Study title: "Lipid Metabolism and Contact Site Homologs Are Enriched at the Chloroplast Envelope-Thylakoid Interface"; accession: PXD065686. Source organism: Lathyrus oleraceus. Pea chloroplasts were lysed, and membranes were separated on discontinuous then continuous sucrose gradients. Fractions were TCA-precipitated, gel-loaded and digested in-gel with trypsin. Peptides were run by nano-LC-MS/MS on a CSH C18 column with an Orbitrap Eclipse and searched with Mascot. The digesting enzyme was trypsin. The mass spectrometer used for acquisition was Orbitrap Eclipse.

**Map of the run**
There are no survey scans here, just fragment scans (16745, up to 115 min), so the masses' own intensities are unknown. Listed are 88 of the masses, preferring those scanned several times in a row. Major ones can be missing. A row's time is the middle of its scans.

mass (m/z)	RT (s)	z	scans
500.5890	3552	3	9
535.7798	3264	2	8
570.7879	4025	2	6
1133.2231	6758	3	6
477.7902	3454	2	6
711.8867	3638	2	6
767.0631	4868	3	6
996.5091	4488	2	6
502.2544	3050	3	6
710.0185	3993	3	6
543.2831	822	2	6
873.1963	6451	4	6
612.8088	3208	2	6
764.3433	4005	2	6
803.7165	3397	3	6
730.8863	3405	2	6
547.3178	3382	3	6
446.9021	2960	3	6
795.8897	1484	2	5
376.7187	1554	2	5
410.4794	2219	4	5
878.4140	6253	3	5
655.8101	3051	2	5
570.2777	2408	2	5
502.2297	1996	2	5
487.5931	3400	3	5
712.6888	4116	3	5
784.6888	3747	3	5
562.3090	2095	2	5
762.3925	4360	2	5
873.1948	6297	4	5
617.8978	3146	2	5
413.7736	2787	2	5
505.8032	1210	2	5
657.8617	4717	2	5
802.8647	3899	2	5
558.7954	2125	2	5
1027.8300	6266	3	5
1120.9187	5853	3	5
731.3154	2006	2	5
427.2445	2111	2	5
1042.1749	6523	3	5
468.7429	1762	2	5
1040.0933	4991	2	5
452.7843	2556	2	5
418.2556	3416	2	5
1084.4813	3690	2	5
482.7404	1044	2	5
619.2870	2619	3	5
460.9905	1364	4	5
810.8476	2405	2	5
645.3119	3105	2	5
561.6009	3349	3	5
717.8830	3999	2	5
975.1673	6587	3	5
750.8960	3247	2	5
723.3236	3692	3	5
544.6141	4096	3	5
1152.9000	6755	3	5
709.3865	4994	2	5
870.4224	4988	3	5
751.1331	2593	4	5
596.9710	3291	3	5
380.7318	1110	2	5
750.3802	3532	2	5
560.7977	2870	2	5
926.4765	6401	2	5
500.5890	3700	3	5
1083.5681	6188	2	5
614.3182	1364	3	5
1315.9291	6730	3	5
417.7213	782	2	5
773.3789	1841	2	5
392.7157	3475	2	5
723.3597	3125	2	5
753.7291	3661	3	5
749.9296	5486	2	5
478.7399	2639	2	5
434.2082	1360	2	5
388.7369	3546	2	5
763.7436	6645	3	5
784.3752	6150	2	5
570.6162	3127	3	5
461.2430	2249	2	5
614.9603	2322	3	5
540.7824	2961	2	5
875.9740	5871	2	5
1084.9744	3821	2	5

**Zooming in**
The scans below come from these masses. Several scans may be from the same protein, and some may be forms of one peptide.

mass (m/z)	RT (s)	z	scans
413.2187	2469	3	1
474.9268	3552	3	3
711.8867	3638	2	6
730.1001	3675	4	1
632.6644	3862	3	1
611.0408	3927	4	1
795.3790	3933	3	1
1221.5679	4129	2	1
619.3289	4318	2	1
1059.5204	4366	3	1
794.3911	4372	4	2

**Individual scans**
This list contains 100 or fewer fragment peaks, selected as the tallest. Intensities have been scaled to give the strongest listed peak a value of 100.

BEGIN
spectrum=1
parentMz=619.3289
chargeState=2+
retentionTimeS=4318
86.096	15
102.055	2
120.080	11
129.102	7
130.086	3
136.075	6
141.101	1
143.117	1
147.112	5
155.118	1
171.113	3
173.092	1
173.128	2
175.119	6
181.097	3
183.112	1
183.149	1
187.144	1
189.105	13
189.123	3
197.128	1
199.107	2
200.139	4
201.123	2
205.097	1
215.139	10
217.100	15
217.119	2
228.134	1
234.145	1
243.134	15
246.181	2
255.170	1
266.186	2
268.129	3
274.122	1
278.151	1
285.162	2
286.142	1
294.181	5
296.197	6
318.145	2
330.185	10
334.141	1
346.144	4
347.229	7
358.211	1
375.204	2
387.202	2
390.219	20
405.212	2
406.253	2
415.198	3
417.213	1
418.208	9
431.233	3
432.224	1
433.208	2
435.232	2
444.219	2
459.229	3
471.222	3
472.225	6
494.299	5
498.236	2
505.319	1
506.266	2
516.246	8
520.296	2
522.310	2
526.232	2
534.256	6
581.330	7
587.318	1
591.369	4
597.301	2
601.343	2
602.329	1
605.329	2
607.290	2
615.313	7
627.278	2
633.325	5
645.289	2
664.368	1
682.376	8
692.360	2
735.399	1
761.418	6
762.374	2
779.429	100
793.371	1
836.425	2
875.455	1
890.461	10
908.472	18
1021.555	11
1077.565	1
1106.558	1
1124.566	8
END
Best hit: LCLEPTSFTVK (confident)
Protein: Oxygen-evolving enhancer protein 1, chloroplastic (PSBO, P14226)
Fragment matches: 86.096 -> imm. L/I, 102.055 -> imm. E, 120.080 -> imm. F, 129.102 -> y1-H2O, 130.086 -> y1-NH3, 147.112 -> y1, 171.113 -> PT-CO internal, 173.128 -> TV-CO internal, 181.097 -> PT-H2O internal, 183.112 -> TV-H2O internal, 189.105 -> a2, 199.107 -> PT internal, 201.123 -> TV internal, 215.139 -> LE-CO internal, 217.100 -> b2, 243.134 -> LE internal, 246.181 -> y2, 268.129 -> PTS-H2O internal, 286.142 -> PTS internal, 330.185 -> b3, 346.144 -> CLE internal, 347.229 -> y3, 390.219 -> y7++, 431.233 -> a4, 433.208 -> PTSF internal, 459.229 -> b4, 494.299 -> y4, 534.256 -> PTSFT internal, 581.330 -> y5, 633.325 -> PTSFTV internal, 664.368 -> y6-H2O, 682.376 -> y6, 761.418 -> y7-H2O, 779.429 -> y7, 890.461 -> y8-H2O, 908.472 -> y8, 1021.555 -> y9, 1106.558 -> y10-H2O, 1124.566 -> y10

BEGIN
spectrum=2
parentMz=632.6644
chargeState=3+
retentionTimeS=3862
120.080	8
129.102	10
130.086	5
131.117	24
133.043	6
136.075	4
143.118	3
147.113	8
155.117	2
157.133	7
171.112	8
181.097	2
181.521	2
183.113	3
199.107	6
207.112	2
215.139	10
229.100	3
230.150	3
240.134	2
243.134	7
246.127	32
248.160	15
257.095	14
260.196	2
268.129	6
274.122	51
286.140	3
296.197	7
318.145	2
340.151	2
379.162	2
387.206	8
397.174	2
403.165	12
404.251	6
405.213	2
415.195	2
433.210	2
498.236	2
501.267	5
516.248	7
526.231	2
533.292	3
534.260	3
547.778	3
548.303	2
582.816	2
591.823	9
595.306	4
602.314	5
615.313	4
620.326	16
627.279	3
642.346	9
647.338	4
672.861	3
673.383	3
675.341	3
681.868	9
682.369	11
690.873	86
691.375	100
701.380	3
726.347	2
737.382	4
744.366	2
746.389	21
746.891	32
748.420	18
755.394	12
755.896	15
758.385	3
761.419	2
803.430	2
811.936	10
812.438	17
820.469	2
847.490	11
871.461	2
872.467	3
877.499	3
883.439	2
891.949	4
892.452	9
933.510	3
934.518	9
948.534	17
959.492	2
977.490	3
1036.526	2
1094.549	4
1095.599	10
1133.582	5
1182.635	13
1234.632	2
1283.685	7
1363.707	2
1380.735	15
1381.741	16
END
Best hit: LC(cam)LEPTSFTVKSEGVTK (confident)
Protein: Oxygen-evolving enhancer protein 1, chloroplastic (PSBO, P14226)
Fragment matches: 120.080 -> imm. F, 129.102 -> y1-H2O, 130.086 -> y1-NH3, 133.043 -> imm. C(cam), 147.113 -> y1, 171.112 -> PT-CO internal, 181.097 -> PT-H2O internal, 199.107 -> PT internal, 215.139 -> LE-CO internal, 230.150 -> y2-H2O, 243.134 -> LE internal, 246.127 -> a2, 248.160 -> y2, 268.129 -> PTS-H2O internal, 274.122 -> b2, 286.140 -> PTS internal, 387.206 -> b3, 403.165 -> C(cam)LE internal, 404.251 -> y4, 433.210 -> PTSF internal, 498.236 -> b4-H2O, 516.248 -> b4, 533.292 -> y5, 548.303 -> y10++, 582.816 -> y11-H2O++, 591.823 -> y11++, 602.314 -> y6-H2O, 620.326 -> y6, 642.346 -> y12++, 681.868 -> y13-H2O++, 682.369 -> y13-H2O++ M+1, 690.873 -> y13++, 691.375 -> y13++ M+1, 746.389 -> y14-H2O++, 746.891 -> y14-H2O++ M+1, 748.420 -> y7, 755.394 -> y14++, 755.896 -> y14++ M+1, 803.430 -> y15-NH3++, 811.936 -> y15++, 812.438 -> y15++ M+1, 847.490 -> y8, 883.439 -> y16-NH3++, 891.949 -> y16++, 948.534 -> y9, 1095.599 -> y10, 1182.635 -> y11, 1283.685 -> y12, 1380.735 -> y13, 1381.741 -> y13 M+1

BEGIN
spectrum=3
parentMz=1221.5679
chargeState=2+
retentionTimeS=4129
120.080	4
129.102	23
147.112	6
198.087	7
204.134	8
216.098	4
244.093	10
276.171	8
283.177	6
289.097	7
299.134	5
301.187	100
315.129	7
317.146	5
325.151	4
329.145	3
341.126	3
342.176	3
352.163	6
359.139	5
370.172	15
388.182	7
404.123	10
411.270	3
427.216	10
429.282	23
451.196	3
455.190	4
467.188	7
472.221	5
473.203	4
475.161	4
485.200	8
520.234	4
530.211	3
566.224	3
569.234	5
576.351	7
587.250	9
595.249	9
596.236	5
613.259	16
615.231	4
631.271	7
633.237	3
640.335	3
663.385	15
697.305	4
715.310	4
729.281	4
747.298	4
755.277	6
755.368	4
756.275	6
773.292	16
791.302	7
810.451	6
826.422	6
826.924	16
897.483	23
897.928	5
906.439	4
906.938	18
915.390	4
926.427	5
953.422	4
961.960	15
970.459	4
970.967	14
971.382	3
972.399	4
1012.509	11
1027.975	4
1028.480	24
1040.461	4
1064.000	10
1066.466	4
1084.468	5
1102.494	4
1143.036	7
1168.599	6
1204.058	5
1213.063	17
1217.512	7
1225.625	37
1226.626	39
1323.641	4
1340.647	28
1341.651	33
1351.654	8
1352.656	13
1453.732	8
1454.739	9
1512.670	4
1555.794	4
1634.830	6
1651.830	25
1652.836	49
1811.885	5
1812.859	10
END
Best hit: GTGTAN(deam)QC(cam)PTIDGGVDSFSFKPGK (possible); or GTGTANQ(deam)C(cam)PTIDGGVDSFSFKPGK (possible)
These differ only in where the modification sits.
Protein: Oxygen-evolving enhancer protein 1, chloroplastic (PSBO, P14226)
Fragment matches, taking the likeliest candidate: 120.080 -> imm. F, 129.102 -> y1-H2O, 147.112 -> y1, 198.087 -> b3-H2O, 204.134 -> y2, 216.098 -> b3, 244.093 -> N(deam)Q internal, 276.171 -> FK internal, 283.177 -> y3-H2O, 289.097 -> QC(cam) internal, 299.134 -> b4-H2O, 301.187 -> y3, 315.129 -> AN(deam)Q internal, 317.146 -> b4, 329.145 -> DGGV internal, 341.126 -> C(cam)PT-H2O internal, 359.139 -> C(cam)PT internal, 370.172 -> b5-H2O, 388.182 -> b5, 404.123 -> N(deam)QC(cam) internal, 411.270 -> y4-H2O, 427.216 -> PTID internal, 429.282 -> y4, 472.221 -> C(cam)PTI internal, 475.161 -> AN(deam)QC(cam) internal, 485.200 -> b6-H2O, 576.351 -> y5, 613.259 -> b7-H2O, 631.271 -> b7, 663.385 -> y6, 773.292 -> b8-H2O, 791.302 -> b8, 810.451 -> y7, 826.422 -> y16++, 897.483 -> y8, 897.928 -> y17-NH3++, 906.439 -> y17++, 961.960 -> y18-NH3++, 970.459 -> y18++, 971.382 -> b10-H2O, 1012.509 -> y9, 1027.975 -> y19++, 1084.468 -> b11-H2O, 1102.494 -> b11, 1168.599 -> y11, 1213.063 -> prec-NH3++, 1217.512 -> b12, 1225.625 -> y12, 1226.626 -> y12 M+1, 1340.647 -> y13, 1341.651 -> y13 M+1, 1453.732 -> y14, 1454.739 -> y14 M+1, 1651.830 -> y16, 1652.836 -> y16 M+1

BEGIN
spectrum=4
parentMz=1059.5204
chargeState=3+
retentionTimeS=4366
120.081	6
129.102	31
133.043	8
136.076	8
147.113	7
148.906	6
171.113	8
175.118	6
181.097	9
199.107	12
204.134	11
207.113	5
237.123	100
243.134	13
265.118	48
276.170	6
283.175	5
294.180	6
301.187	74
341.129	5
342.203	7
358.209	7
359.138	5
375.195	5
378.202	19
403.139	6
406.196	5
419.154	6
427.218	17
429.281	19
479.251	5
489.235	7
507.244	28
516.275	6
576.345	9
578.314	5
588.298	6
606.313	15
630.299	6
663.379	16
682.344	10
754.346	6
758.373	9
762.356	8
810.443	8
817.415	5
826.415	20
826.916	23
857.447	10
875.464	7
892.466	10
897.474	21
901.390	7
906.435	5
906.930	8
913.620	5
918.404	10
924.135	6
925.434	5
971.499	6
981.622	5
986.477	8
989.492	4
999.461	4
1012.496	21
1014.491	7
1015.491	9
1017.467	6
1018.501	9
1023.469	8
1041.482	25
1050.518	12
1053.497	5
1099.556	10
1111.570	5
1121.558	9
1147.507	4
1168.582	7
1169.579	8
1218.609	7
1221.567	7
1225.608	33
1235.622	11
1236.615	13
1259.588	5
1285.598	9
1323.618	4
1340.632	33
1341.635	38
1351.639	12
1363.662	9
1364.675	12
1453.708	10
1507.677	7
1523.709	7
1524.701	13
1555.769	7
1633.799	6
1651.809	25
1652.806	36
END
Best hit: TYLEVKGTGTANQC(cam)PTIDGGVDSFSFKPGK isolated at M+2 (confident)
Protein: Oxygen-evolving enhancer protein 1, chloroplastic (PSBO, P14226)
Fragment matches: 120.081 -> imm. F, 129.102 -> y1-H2O, 133.043 -> imm. C(cam), 136.076 -> imm. Y, 147.113 -> y1, 171.113 -> PT-CO internal, 181.097 -> PT-H2O internal, 199.107 -> PT internal, 204.134 -> y2, 237.123 -> a2, 243.134 -> LE internal, 265.118 -> b2, 276.170 -> FK internal, 283.175 -> y3-H2O, 301.187 -> y3, 341.129 -> C(cam)PT-H2O internal, 342.203 -> LEV internal, 359.138 -> C(cam)PT internal, 378.202 -> b3, 403.139 -> NQC(cam) internal, 406.196 -> YLE internal, 427.218 -> PTID internal, 429.281 -> y4, 479.251 -> a4, 489.235 -> b4-H2O, 507.244 -> b4, 576.345 -> y5, 578.314 -> a5, 588.298 -> b5-H2O, 606.313 -> b5, 663.379 -> y6, 682.344 -> b13++, 762.356 -> b14++, 810.443 -> y7, 817.415 -> y16-H2O++, 826.415 -> y16++, 826.916 -> y16++ M+1, 875.464 -> b8-NH3, 892.466 -> b8, 897.474 -> y8, 906.435 -> y17++, 906.930 -> y17++ M+1, 1012.496 -> y9, 1023.469 -> b20-H2O++, 1111.570 -> y10, 1121.558 -> b11, 1168.582 -> y11, 1169.579 -> y11 M+1, 1218.609 -> b12-NH3, 1225.608 -> y12, 1235.622 -> b12, 1236.615 -> b12 M+1, 1323.618 -> y13-NH3, 1340.632 -> y13, 1341.635 -> y13 M+1, 1363.662 -> b13, 1364.675 -> b13 M+1, 1453.708 -> y14, 1523.709 -> b14, 1524.701 -> b14 M+1, 1633.799 -> y16-H2O, 1651.809 -> y16, 1652.806 -> y16 M+1

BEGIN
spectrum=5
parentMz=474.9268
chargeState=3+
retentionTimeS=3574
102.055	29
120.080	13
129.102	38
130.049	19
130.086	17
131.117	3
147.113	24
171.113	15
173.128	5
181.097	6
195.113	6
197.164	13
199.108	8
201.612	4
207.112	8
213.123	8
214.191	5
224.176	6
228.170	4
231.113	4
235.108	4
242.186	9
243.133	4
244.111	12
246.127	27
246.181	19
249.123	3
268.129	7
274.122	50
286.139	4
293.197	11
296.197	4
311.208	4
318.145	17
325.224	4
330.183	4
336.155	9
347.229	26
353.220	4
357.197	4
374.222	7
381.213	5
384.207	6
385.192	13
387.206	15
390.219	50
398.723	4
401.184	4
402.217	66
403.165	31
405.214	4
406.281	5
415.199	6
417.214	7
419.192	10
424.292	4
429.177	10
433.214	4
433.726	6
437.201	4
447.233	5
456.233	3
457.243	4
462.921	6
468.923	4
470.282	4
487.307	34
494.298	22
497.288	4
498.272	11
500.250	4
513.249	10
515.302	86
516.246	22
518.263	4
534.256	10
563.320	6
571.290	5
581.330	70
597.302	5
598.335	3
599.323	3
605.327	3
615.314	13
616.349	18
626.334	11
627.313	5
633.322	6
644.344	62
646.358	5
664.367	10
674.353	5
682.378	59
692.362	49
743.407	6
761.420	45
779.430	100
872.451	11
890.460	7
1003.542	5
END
Against scan 1, this peptide measures about 185.12 Da heavier. Shared peaks include that scan's y1, y2, y3, y4, y5, y6, y7 and y7++. Moved by the same mass: scan 1's b2 to 402.217 (b3 here), b3 to 515.302 (b4 here), b4 to 644.344 (b5 here).
Best hit: KLC(cam)LEPTSFTVK (confident)
Protein: Oxygen-evolving enhancer protein 1, chloroplastic (PSBO, P14226)
Fragment matches: 102.055 -> imm. E, 120.080 -> imm. F, 129.102 -> y1-H2O, 130.086 -> y1-NH3, 147.113 -> y1, 171.113 -> PT-CO internal, 181.097 -> PT-H2O internal, 199.108 -> PT internal, 201.612 -> b3++, 207.112 -> SF-CO internal, 214.191 -> a2, 224.176 -> b2-H2O, 228.170 -> y2-H2O, 231.113 -> FT-H2O internal, 235.108 -> SF internal, 242.186 -> b2, 243.133 -> LE internal, 246.127 -> LC(cam)-CO internal, 246.181 -> y2, 249.123 -> FT internal, 268.129 -> PTS-H2O internal, 274.122 -> LC(cam) internal, 286.139 -> PTS internal, 318.145 -> TSF-H2O internal, 336.155 -> TSF internal, 347.229 -> y3, 374.222 -> a3, 381.213 -> y7-H2O++, 384.207 -> b3-H2O, 385.192 -> b3-NH3, 387.206 -> LC(cam)L internal, 390.219 -> y7++, 402.217 -> b3, 403.165 -> C(cam)LE internal, 437.201 -> TSFT internal, 456.233 -> b8-H2O++, 468.923 -> prec-H2O+++, 487.307 -> a4, 494.298 -> y4, 497.288 -> b4-H2O, 498.272 -> b4-NH3, 515.302 -> b4, 516.246 -> LC(cam)LE internal, 534.256 -> PTSFT internal, 563.320 -> y5-H2O, 581.330 -> y5, 616.349 -> a5, 626.334 -> b5-H2O, 627.313 -> b5-NH3, 633.322 -> PTSFTV internal, 644.344 -> b5, 664.367 -> y6-H2O, 682.378 -> y6, 761.420 -> y7-H2O, 779.430 -> y7, 890.460 -> y8-H2O, 1003.542 -> y9-H2O

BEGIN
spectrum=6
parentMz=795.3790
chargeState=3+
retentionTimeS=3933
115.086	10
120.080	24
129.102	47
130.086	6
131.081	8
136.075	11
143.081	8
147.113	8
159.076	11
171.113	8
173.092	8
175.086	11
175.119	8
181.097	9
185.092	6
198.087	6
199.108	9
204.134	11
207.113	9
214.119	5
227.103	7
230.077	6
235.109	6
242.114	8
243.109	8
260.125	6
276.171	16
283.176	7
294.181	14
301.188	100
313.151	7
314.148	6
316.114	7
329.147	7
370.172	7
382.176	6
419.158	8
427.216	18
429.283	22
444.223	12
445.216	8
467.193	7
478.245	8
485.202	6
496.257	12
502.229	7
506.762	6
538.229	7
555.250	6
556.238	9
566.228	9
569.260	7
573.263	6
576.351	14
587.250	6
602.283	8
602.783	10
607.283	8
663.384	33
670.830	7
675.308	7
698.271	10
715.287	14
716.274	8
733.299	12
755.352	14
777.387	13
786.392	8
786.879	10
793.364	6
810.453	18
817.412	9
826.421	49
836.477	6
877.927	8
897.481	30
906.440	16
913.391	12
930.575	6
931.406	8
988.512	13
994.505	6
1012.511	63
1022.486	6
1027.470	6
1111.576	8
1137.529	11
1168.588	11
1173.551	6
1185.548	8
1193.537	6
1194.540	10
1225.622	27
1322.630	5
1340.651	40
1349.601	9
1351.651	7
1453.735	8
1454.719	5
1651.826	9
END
Best hit: TGTANQC(cam)PTIDGGVDSFSFKPGK (confident)
Protein: Oxygen-evolving enhancer protein 1, chloroplastic (PSBO, P14226)
Fragment matches: 120.080 -> imm. F, 129.102 -> y1-H2O, 130.086 -> y1-NH3, 131.081 -> a2, 147.113 -> y1, 159.076 -> b2, 171.113 -> PT-CO internal, 173.092 -> TA internal, 181.097 -> PT-H2O internal, 199.108 -> PT internal, 204.134 -> y2, 207.113 -> SF-CO internal, 214.119 -> GGV internal, 230.077 -> DGG internal, 235.109 -> SF internal, 242.114 -> b3-H2O, 243.109 -> NQ internal, 260.125 -> b3, 276.171 -> FK internal, 283.176 -> y3-H2O, 301.188 -> y3, 313.151 -> b4-H2O, 314.148 -> ANQ internal, 329.147 -> DGGV internal, 382.176 -> FSF internal, 427.216 -> PTID internal, 429.283 -> y4, 506.762 -> y9++, 555.250 -> b6-H2O, 556.238 -> b6-NH3, 573.263 -> b6, 576.351 -> y5, 663.384 -> y6, 670.830 -> y13++, 715.287 -> b7-H2O, 716.274 -> b7-NH3, 733.299 -> b7, 810.453 -> y7, 817.412 -> y16-H2O++, 826.421 -> y16++, 897.481 -> y8, 906.440 -> y17++, 913.391 -> b9-H2O, 931.406 -> b9, 994.505 -> y9-H2O, 1012.511 -> y9, 1111.576 -> y10, 1168.588 -> y11, 1225.622 -> y12, 1322.630 -> y13-H2O, 1340.651 -> y13, 1453.735 -> y14, 1651.826 -> y16

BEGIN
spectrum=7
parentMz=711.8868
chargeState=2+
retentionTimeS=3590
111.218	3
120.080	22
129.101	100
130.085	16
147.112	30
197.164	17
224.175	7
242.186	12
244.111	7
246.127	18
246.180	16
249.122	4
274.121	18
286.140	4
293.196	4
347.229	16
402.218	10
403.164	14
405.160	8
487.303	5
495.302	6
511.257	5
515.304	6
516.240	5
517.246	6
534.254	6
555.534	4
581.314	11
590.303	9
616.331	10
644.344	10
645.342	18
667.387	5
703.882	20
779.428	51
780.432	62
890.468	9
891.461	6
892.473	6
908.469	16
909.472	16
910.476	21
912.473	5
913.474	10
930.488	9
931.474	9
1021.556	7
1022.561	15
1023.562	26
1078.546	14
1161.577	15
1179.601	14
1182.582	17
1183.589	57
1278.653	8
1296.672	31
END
Same neutral mass as scan 5, at another charge and at about the same time. The peaks in common include scan 5's b2, b3, b4, b5, y1, y2, y3 and y7.
Best hit: KLC(cam)LEPTSFTVK (confident)
Protein: Oxygen-evolving enhancer protein 1, chloroplastic (PSBO, P14226)
Fragment matches: 120.080 -> imm. F, 129.101 -> y1-H2O, 130.085 -> y1-NH3, 147.112 -> y1, 224.175 -> b2-H2O, 242.186 -> b2, 246.180 -> y2, 286.140 -> PTS internal, 347.229 -> y3, 402.218 -> b3, 403.164 -> C(cam)LE internal, 487.303 -> a4, 515.304 -> b4, 534.254 -> PTSFT internal, 644.344 -> b5, 779.428 -> y7, 890.468 -> y8-H2O, 908.469 -> y8, 909.472 -> y8 M+1, 1021.556 -> y9

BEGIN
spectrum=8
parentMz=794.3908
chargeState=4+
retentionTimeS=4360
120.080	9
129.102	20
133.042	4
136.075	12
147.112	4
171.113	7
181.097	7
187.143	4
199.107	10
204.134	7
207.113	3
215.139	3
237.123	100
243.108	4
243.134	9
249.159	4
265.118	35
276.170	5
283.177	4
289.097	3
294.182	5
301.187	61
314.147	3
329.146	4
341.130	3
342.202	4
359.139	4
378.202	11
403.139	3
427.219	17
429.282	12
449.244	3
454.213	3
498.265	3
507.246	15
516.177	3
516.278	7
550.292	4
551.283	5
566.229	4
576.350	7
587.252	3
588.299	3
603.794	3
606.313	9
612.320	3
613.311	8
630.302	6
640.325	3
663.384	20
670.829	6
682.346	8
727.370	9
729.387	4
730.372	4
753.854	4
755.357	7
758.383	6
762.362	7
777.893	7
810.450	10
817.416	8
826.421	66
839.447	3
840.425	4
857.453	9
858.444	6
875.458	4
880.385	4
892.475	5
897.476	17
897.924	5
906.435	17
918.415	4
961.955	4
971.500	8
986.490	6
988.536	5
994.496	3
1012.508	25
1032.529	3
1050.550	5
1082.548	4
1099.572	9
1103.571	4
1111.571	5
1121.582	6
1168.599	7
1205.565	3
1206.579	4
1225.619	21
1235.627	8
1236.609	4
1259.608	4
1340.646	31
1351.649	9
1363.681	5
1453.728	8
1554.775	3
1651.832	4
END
Against scan 6, this peptide measures about 790.42 Da heavier. The peaks in common include that scan's y11, y12, y13, y13++, y14, y16, y16++ and y17++. Shifted by that mass: scan 6's b3 to 1050.550 (b10 here), b6 to 1363.681 (b13 here).
Best hit: TYLEVKGTGTANQC(cam)PTIDGGVDSFSFKPGK (confident)
Protein: Oxygen-evolving enhancer protein 1, chloroplastic (PSBO, P14226)
Fragment matches: 120.080 -> imm. F, 129.102 -> y1-H2O, 133.042 -> imm. C(cam), 136.075 -> imm. Y, 147.112 -> y1, 171.113 -> PT-CO internal, 181.097 -> PT-H2O internal, 187.143 -> TI-CO internal, 199.107 -> PT internal, 204.134 -> y2, 215.139 -> TI internal, 237.123 -> a2, 243.108 -> NQ internal, 243.134 -> LE internal, 265.118 -> b2, 276.170 -> FK internal, 283.177 -> y3-H2O, 289.097 -> QC(cam) internal, 301.187 -> y3, 314.147 -> ANQ internal, 329.146 -> DGGV internal, 341.130 -> C(cam)PT-H2O internal, 342.202 -> LEV internal, 359.139 -> C(cam)PT internal, 378.202 -> b3, 403.139 -> NQC(cam) internal, 427.219 -> PTID internal, 429.282 -> y4, 449.244 -> y8++, 507.246 -> b4, 551.283 -> y16+++, 576.350 -> y5, 588.299 -> b5-H2O, 606.313 -> b5, 613.311 -> y12++, 663.384 -> y6, 670.829 -> y13++, 682.346 -> b13++, 727.370 -> y14++, 753.854 -> b14-NH3++, 762.362 -> b14++, 777.893 -> y15++, 810.450 -> y7, 817.416 -> y16-H2O++, 826.421 -> y16++, 875.458 -> b8-NH3, 892.475 -> b8, 897.476 -> y8, 897.924 -> y17-NH3++, 906.435 -> y17++, 961.955 -> y18-NH3++, 994.496 -> y9-H2O, 1012.508 -> y9, 1032.529 -> b10-H2O, 1050.550 -> b10, 1103.571 -> b11-H2O, 1111.571 -> y10, 1121.582 -> b11, 1168.599 -> y11, 1225.619 -> y12, 1235.627 -> b12, 1340.646 -> y13, 1363.681 -> b13, 1453.728 -> y14, 1554.775 -> y15, 1651.832 -> y16

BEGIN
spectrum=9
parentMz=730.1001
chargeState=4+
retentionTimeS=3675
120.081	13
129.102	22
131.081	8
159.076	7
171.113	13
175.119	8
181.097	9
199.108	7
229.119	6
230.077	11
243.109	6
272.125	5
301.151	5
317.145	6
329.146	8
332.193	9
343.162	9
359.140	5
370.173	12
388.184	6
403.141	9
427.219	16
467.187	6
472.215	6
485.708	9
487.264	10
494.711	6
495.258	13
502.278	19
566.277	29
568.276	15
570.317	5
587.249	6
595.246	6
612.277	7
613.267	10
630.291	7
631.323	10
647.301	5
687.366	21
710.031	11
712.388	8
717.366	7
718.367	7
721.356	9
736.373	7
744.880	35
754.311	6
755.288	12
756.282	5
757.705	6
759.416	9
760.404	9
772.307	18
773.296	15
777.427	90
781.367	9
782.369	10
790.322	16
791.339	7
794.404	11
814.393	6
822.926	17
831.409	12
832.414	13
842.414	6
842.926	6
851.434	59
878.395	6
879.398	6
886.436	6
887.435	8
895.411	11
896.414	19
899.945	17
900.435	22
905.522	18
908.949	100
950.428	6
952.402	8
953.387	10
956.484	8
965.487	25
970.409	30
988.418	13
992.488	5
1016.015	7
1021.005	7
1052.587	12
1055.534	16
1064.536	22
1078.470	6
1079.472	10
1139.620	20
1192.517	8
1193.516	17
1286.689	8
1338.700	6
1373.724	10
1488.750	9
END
Best hit: GTGTANQC(cam)PTIDGGVDSFSFKPGKYNAK (confident)
Protein: Oxygen-evolving enhancer protein 1, chloroplastic (PSBO, P14226)
Fragment matches: 120.081 -> imm. F, 129.102 -> y1-H2O, 131.081 -> a2, 159.076 -> b2, 171.113 -> PT-CO internal, 181.097 -> PT-H2O internal, 199.108 -> PT internal, 229.119 -> ID internal, 230.077 -> DGG internal, 243.109 -> NQ internal, 272.125 -> GVD internal, 317.145 -> b4, 329.146 -> DGGV internal, 332.193 -> y3, 343.162 -> IDGG internal, 359.140 -> C(cam)PT internal, 370.173 -> b5-H2O, 388.184 -> b5, 403.141 -> NQC(cam) internal, 427.219 -> PTID internal, 495.258 -> y4, 570.317 -> y10++, 612.277 -> b7-H2O, 613.267 -> b7-NH3, 630.291 -> b7, 631.323 -> PGKYNA internal, 687.366 -> y12++, 710.031 -> y20+++, 736.373 -> y13-NH3++, 744.880 -> y13++, 760.404 -> y7-NH3, 772.307 -> b8-H2O, 773.296 -> b8-NH3, 777.427 -> y7, 790.322 -> b8, 822.926 -> y15++, 842.926 -> y16-NH3++, 851.434 -> y16++, 899.945 -> y17-H2O++, 900.435 -> y17-NH3++, 905.522 -> y8, 908.949 -> y17++, 956.484 -> y18-H2O++, 965.487 -> y18++, 970.409 -> b10-H2O, 988.418 -> b10, 1016.015 -> y19++, 1052.587 -> y9, 1055.534 -> y20-H2O++, 1064.536 -> y20++, 1139.620 -> y10, 1286.689 -> y11, 1373.724 -> y12, 1488.750 -> y13

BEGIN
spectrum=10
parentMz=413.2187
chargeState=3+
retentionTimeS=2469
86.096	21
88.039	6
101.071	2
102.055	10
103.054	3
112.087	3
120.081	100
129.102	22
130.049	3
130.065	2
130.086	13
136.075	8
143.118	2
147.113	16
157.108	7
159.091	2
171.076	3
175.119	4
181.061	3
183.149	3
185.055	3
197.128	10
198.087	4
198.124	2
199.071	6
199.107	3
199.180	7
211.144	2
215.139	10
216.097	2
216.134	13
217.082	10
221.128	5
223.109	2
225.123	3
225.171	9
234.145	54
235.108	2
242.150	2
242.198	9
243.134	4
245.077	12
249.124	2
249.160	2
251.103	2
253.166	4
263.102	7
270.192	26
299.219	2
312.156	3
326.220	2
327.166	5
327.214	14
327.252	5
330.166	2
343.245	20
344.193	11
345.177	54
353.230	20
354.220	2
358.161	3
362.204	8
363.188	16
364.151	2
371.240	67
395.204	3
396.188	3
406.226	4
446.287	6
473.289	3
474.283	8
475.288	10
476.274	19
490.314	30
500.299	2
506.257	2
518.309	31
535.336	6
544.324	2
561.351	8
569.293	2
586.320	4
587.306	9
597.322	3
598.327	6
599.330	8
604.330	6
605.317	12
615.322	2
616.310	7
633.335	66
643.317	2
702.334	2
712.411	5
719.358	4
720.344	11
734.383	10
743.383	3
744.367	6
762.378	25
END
Best hit: RLTFDEIQ(deam)SK (probable)
Protein: Oxygen-evolving enhancer protein 1, chloroplastic (PSBO, P14226)
Fragment matches: 86.096 -> imm. L/I, 88.039 -> imm. D, 102.055 -> imm. E, 112.087 -> imm. R-NH3, 120.081 -> imm. F, 129.102 -> y1-H2O, 130.086 -> y1-NH3, 147.113 -> y1, 197.128 -> LT-H2O internal, 199.071 -> Q(deam)S-H2O internal, 215.139 -> LT internal, 216.134 -> y2-H2O, 217.082 -> Q(deam)S internal, 221.128 -> TF-CO internal, 225.123 -> EI-H2O internal, 234.145 -> y2, 235.108 -> FD-CO internal, 242.198 -> a2, 243.134 -> EI internal, 245.077 -> DE internal, 249.124 -> TF internal, 253.166 -> b2-NH3, 263.102 -> FD internal, 270.192 -> b2, 312.156 -> IQ(deam)S-H2O internal, 330.166 -> IQ(deam)S internal, 343.245 -> a3, 345.177 -> y3-H2O, 353.230 -> b3-H2O, 358.161 -> DEI internal, 363.188 -> y3, 364.151 -> TFD internal, 371.240 -> b3, 476.274 -> y4, 490.314 -> a4, 500.299 -> b4-H2O, 518.309 -> b4, 587.306 -> y5-H2O, 605.317 -> y5, 615.322 -> b5-H2O, 616.310 -> b5-NH3, 633.335 -> b5, 702.334 -> y6-H2O, 720.344 -> y6, 734.383 -> a6, 744.367 -> b6-H2O, 762.378 -> b6

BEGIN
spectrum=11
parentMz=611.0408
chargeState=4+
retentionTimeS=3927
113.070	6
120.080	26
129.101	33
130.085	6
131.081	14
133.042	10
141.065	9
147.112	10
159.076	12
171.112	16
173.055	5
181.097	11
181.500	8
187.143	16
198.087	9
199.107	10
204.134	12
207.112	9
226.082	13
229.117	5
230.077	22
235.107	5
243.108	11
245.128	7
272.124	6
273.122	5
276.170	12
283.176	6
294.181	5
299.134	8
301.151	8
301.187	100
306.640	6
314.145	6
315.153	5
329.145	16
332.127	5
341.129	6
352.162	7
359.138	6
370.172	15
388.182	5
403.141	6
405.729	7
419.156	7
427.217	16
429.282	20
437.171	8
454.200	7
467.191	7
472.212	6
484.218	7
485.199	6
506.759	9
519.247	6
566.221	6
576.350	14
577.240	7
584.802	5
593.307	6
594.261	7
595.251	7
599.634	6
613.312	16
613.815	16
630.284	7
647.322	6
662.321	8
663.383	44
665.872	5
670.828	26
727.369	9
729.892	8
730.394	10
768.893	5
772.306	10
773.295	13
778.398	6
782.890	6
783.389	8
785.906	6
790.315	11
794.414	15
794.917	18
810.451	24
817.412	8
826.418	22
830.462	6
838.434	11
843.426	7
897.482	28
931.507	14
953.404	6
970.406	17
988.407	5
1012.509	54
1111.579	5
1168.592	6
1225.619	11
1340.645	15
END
Compared with scan 6, this peptide measures about 57.02 Da heavier. Shared peaks include that scan's y9, y9++, y10, y11, y12, y13, y13++ and y16++. Shifted by that mass: that scan's b6 to 630.284 (b7 here), b7 to 790.315 (b8 here), b9 to 988.407 (b10 here).
Best hit: GTGTANQC(cam)PTIDGGVDSFSFKPGK (confident)
Protein: Oxygen-evolving enhancer protein 1, chloroplastic (PSBO, P14226)
Fragment matches: 120.080 -> imm. F, 129.101 -> y1-H2O, 130.085 -> y1-NH3, 131.081 -> a2, 133.042 -> imm. C(cam), 141.065 -> b2-H2O, 147.112 -> y1, 159.076 -> b2, 171.112 -> PT-CO internal, 173.055 -> DG internal, 181.097 -> PT-H2O internal, 198.087 -> b3-H2O, 199.107 -> PT internal, 204.134 -> y2, 207.112 -> SF-CO internal, 229.117 -> ID internal, 230.077 -> DGG internal, 235.107 -> SF internal, 243.108 -> NQ internal, 272.124 -> GVD internal, 276.170 -> FK internal, 283.176 -> y3-H2O, 299.134 -> b4-H2O, 301.187 -> y3, 314.145 -> ANQ internal, 329.145 -> DGGV internal, 341.129 -> C(cam)PT-H2O internal, 359.138 -> C(cam)PT internal, 370.172 -> b5-H2O, 388.182 -> b5, 403.141 -> NQC(cam) internal, 405.729 -> y7++, 427.217 -> PTID internal, 429.282 -> y4, 484.218 -> b6-H2O, 485.199 -> b6-NH3, 506.759 -> y9++, 576.350 -> y5, 584.802 -> y11++, 613.312 -> y12++, 613.815 -> y12++ M+1, 630.284 -> b7, 663.383 -> y6, 670.828 -> y13++, 727.369 -> y14++, 768.893 -> y15-H2O++, 772.306 -> b8-H2O, 773.295 -> b8-NH3, 790.315 -> b8, 810.451 -> y7, 817.412 -> y16-H2O++, 826.418 -> y16++, 897.482 -> y8, 970.406 -> b10-H2O, 988.407 -> b10, 1012.509 -> y9, 1111.579 -> y10, 1168.592 -> y11, 1225.619 -> y12, 1340.645 -> y13

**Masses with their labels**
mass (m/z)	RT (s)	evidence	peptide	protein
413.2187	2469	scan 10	RLTFDEIQ(deam)SK	PSBO
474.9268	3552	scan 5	KLC(cam)LEPTSFTVK	PSBO
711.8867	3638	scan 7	KLC(cam)LEPTSFTVK	PSBO
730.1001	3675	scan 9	GTGTANQC(cam)PTIDGGVDSFSFKPGKYNAK	PSBO
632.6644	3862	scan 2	LC(cam)LEPTSFTVKSEGVTK	PSBO
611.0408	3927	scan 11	GTGTANQC(cam)PTIDGGVDSFSFKPGK	PSBO
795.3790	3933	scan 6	TGTANQC(cam)PTIDGGVDSFSFKPGK	PSBO
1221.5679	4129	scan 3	GTGTAN(deam)QC(cam)PTIDGGVDSFSFKPGK (site uncertain)	PSBO
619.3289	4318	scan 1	LCLEPTSFTVK	PSBO
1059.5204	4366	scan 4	TYLEVKGTGTANQC(cam)PTIDGGVDSFSFKPGK isolated at M+2	PSBO
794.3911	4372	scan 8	TYLEVKGTGTANQC(cam)PTIDGGVDSFSFKPGK	PSBO

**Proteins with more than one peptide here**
- Scans 1, 2, 3, 4, 5, 6, 7, 8, 9, 10 and 11: 8 peptides of Oxygen-evolving enhancer protein 1, chloroplastic (PSBO, P14226). These scans cover residues 87-148 of its 329 residues.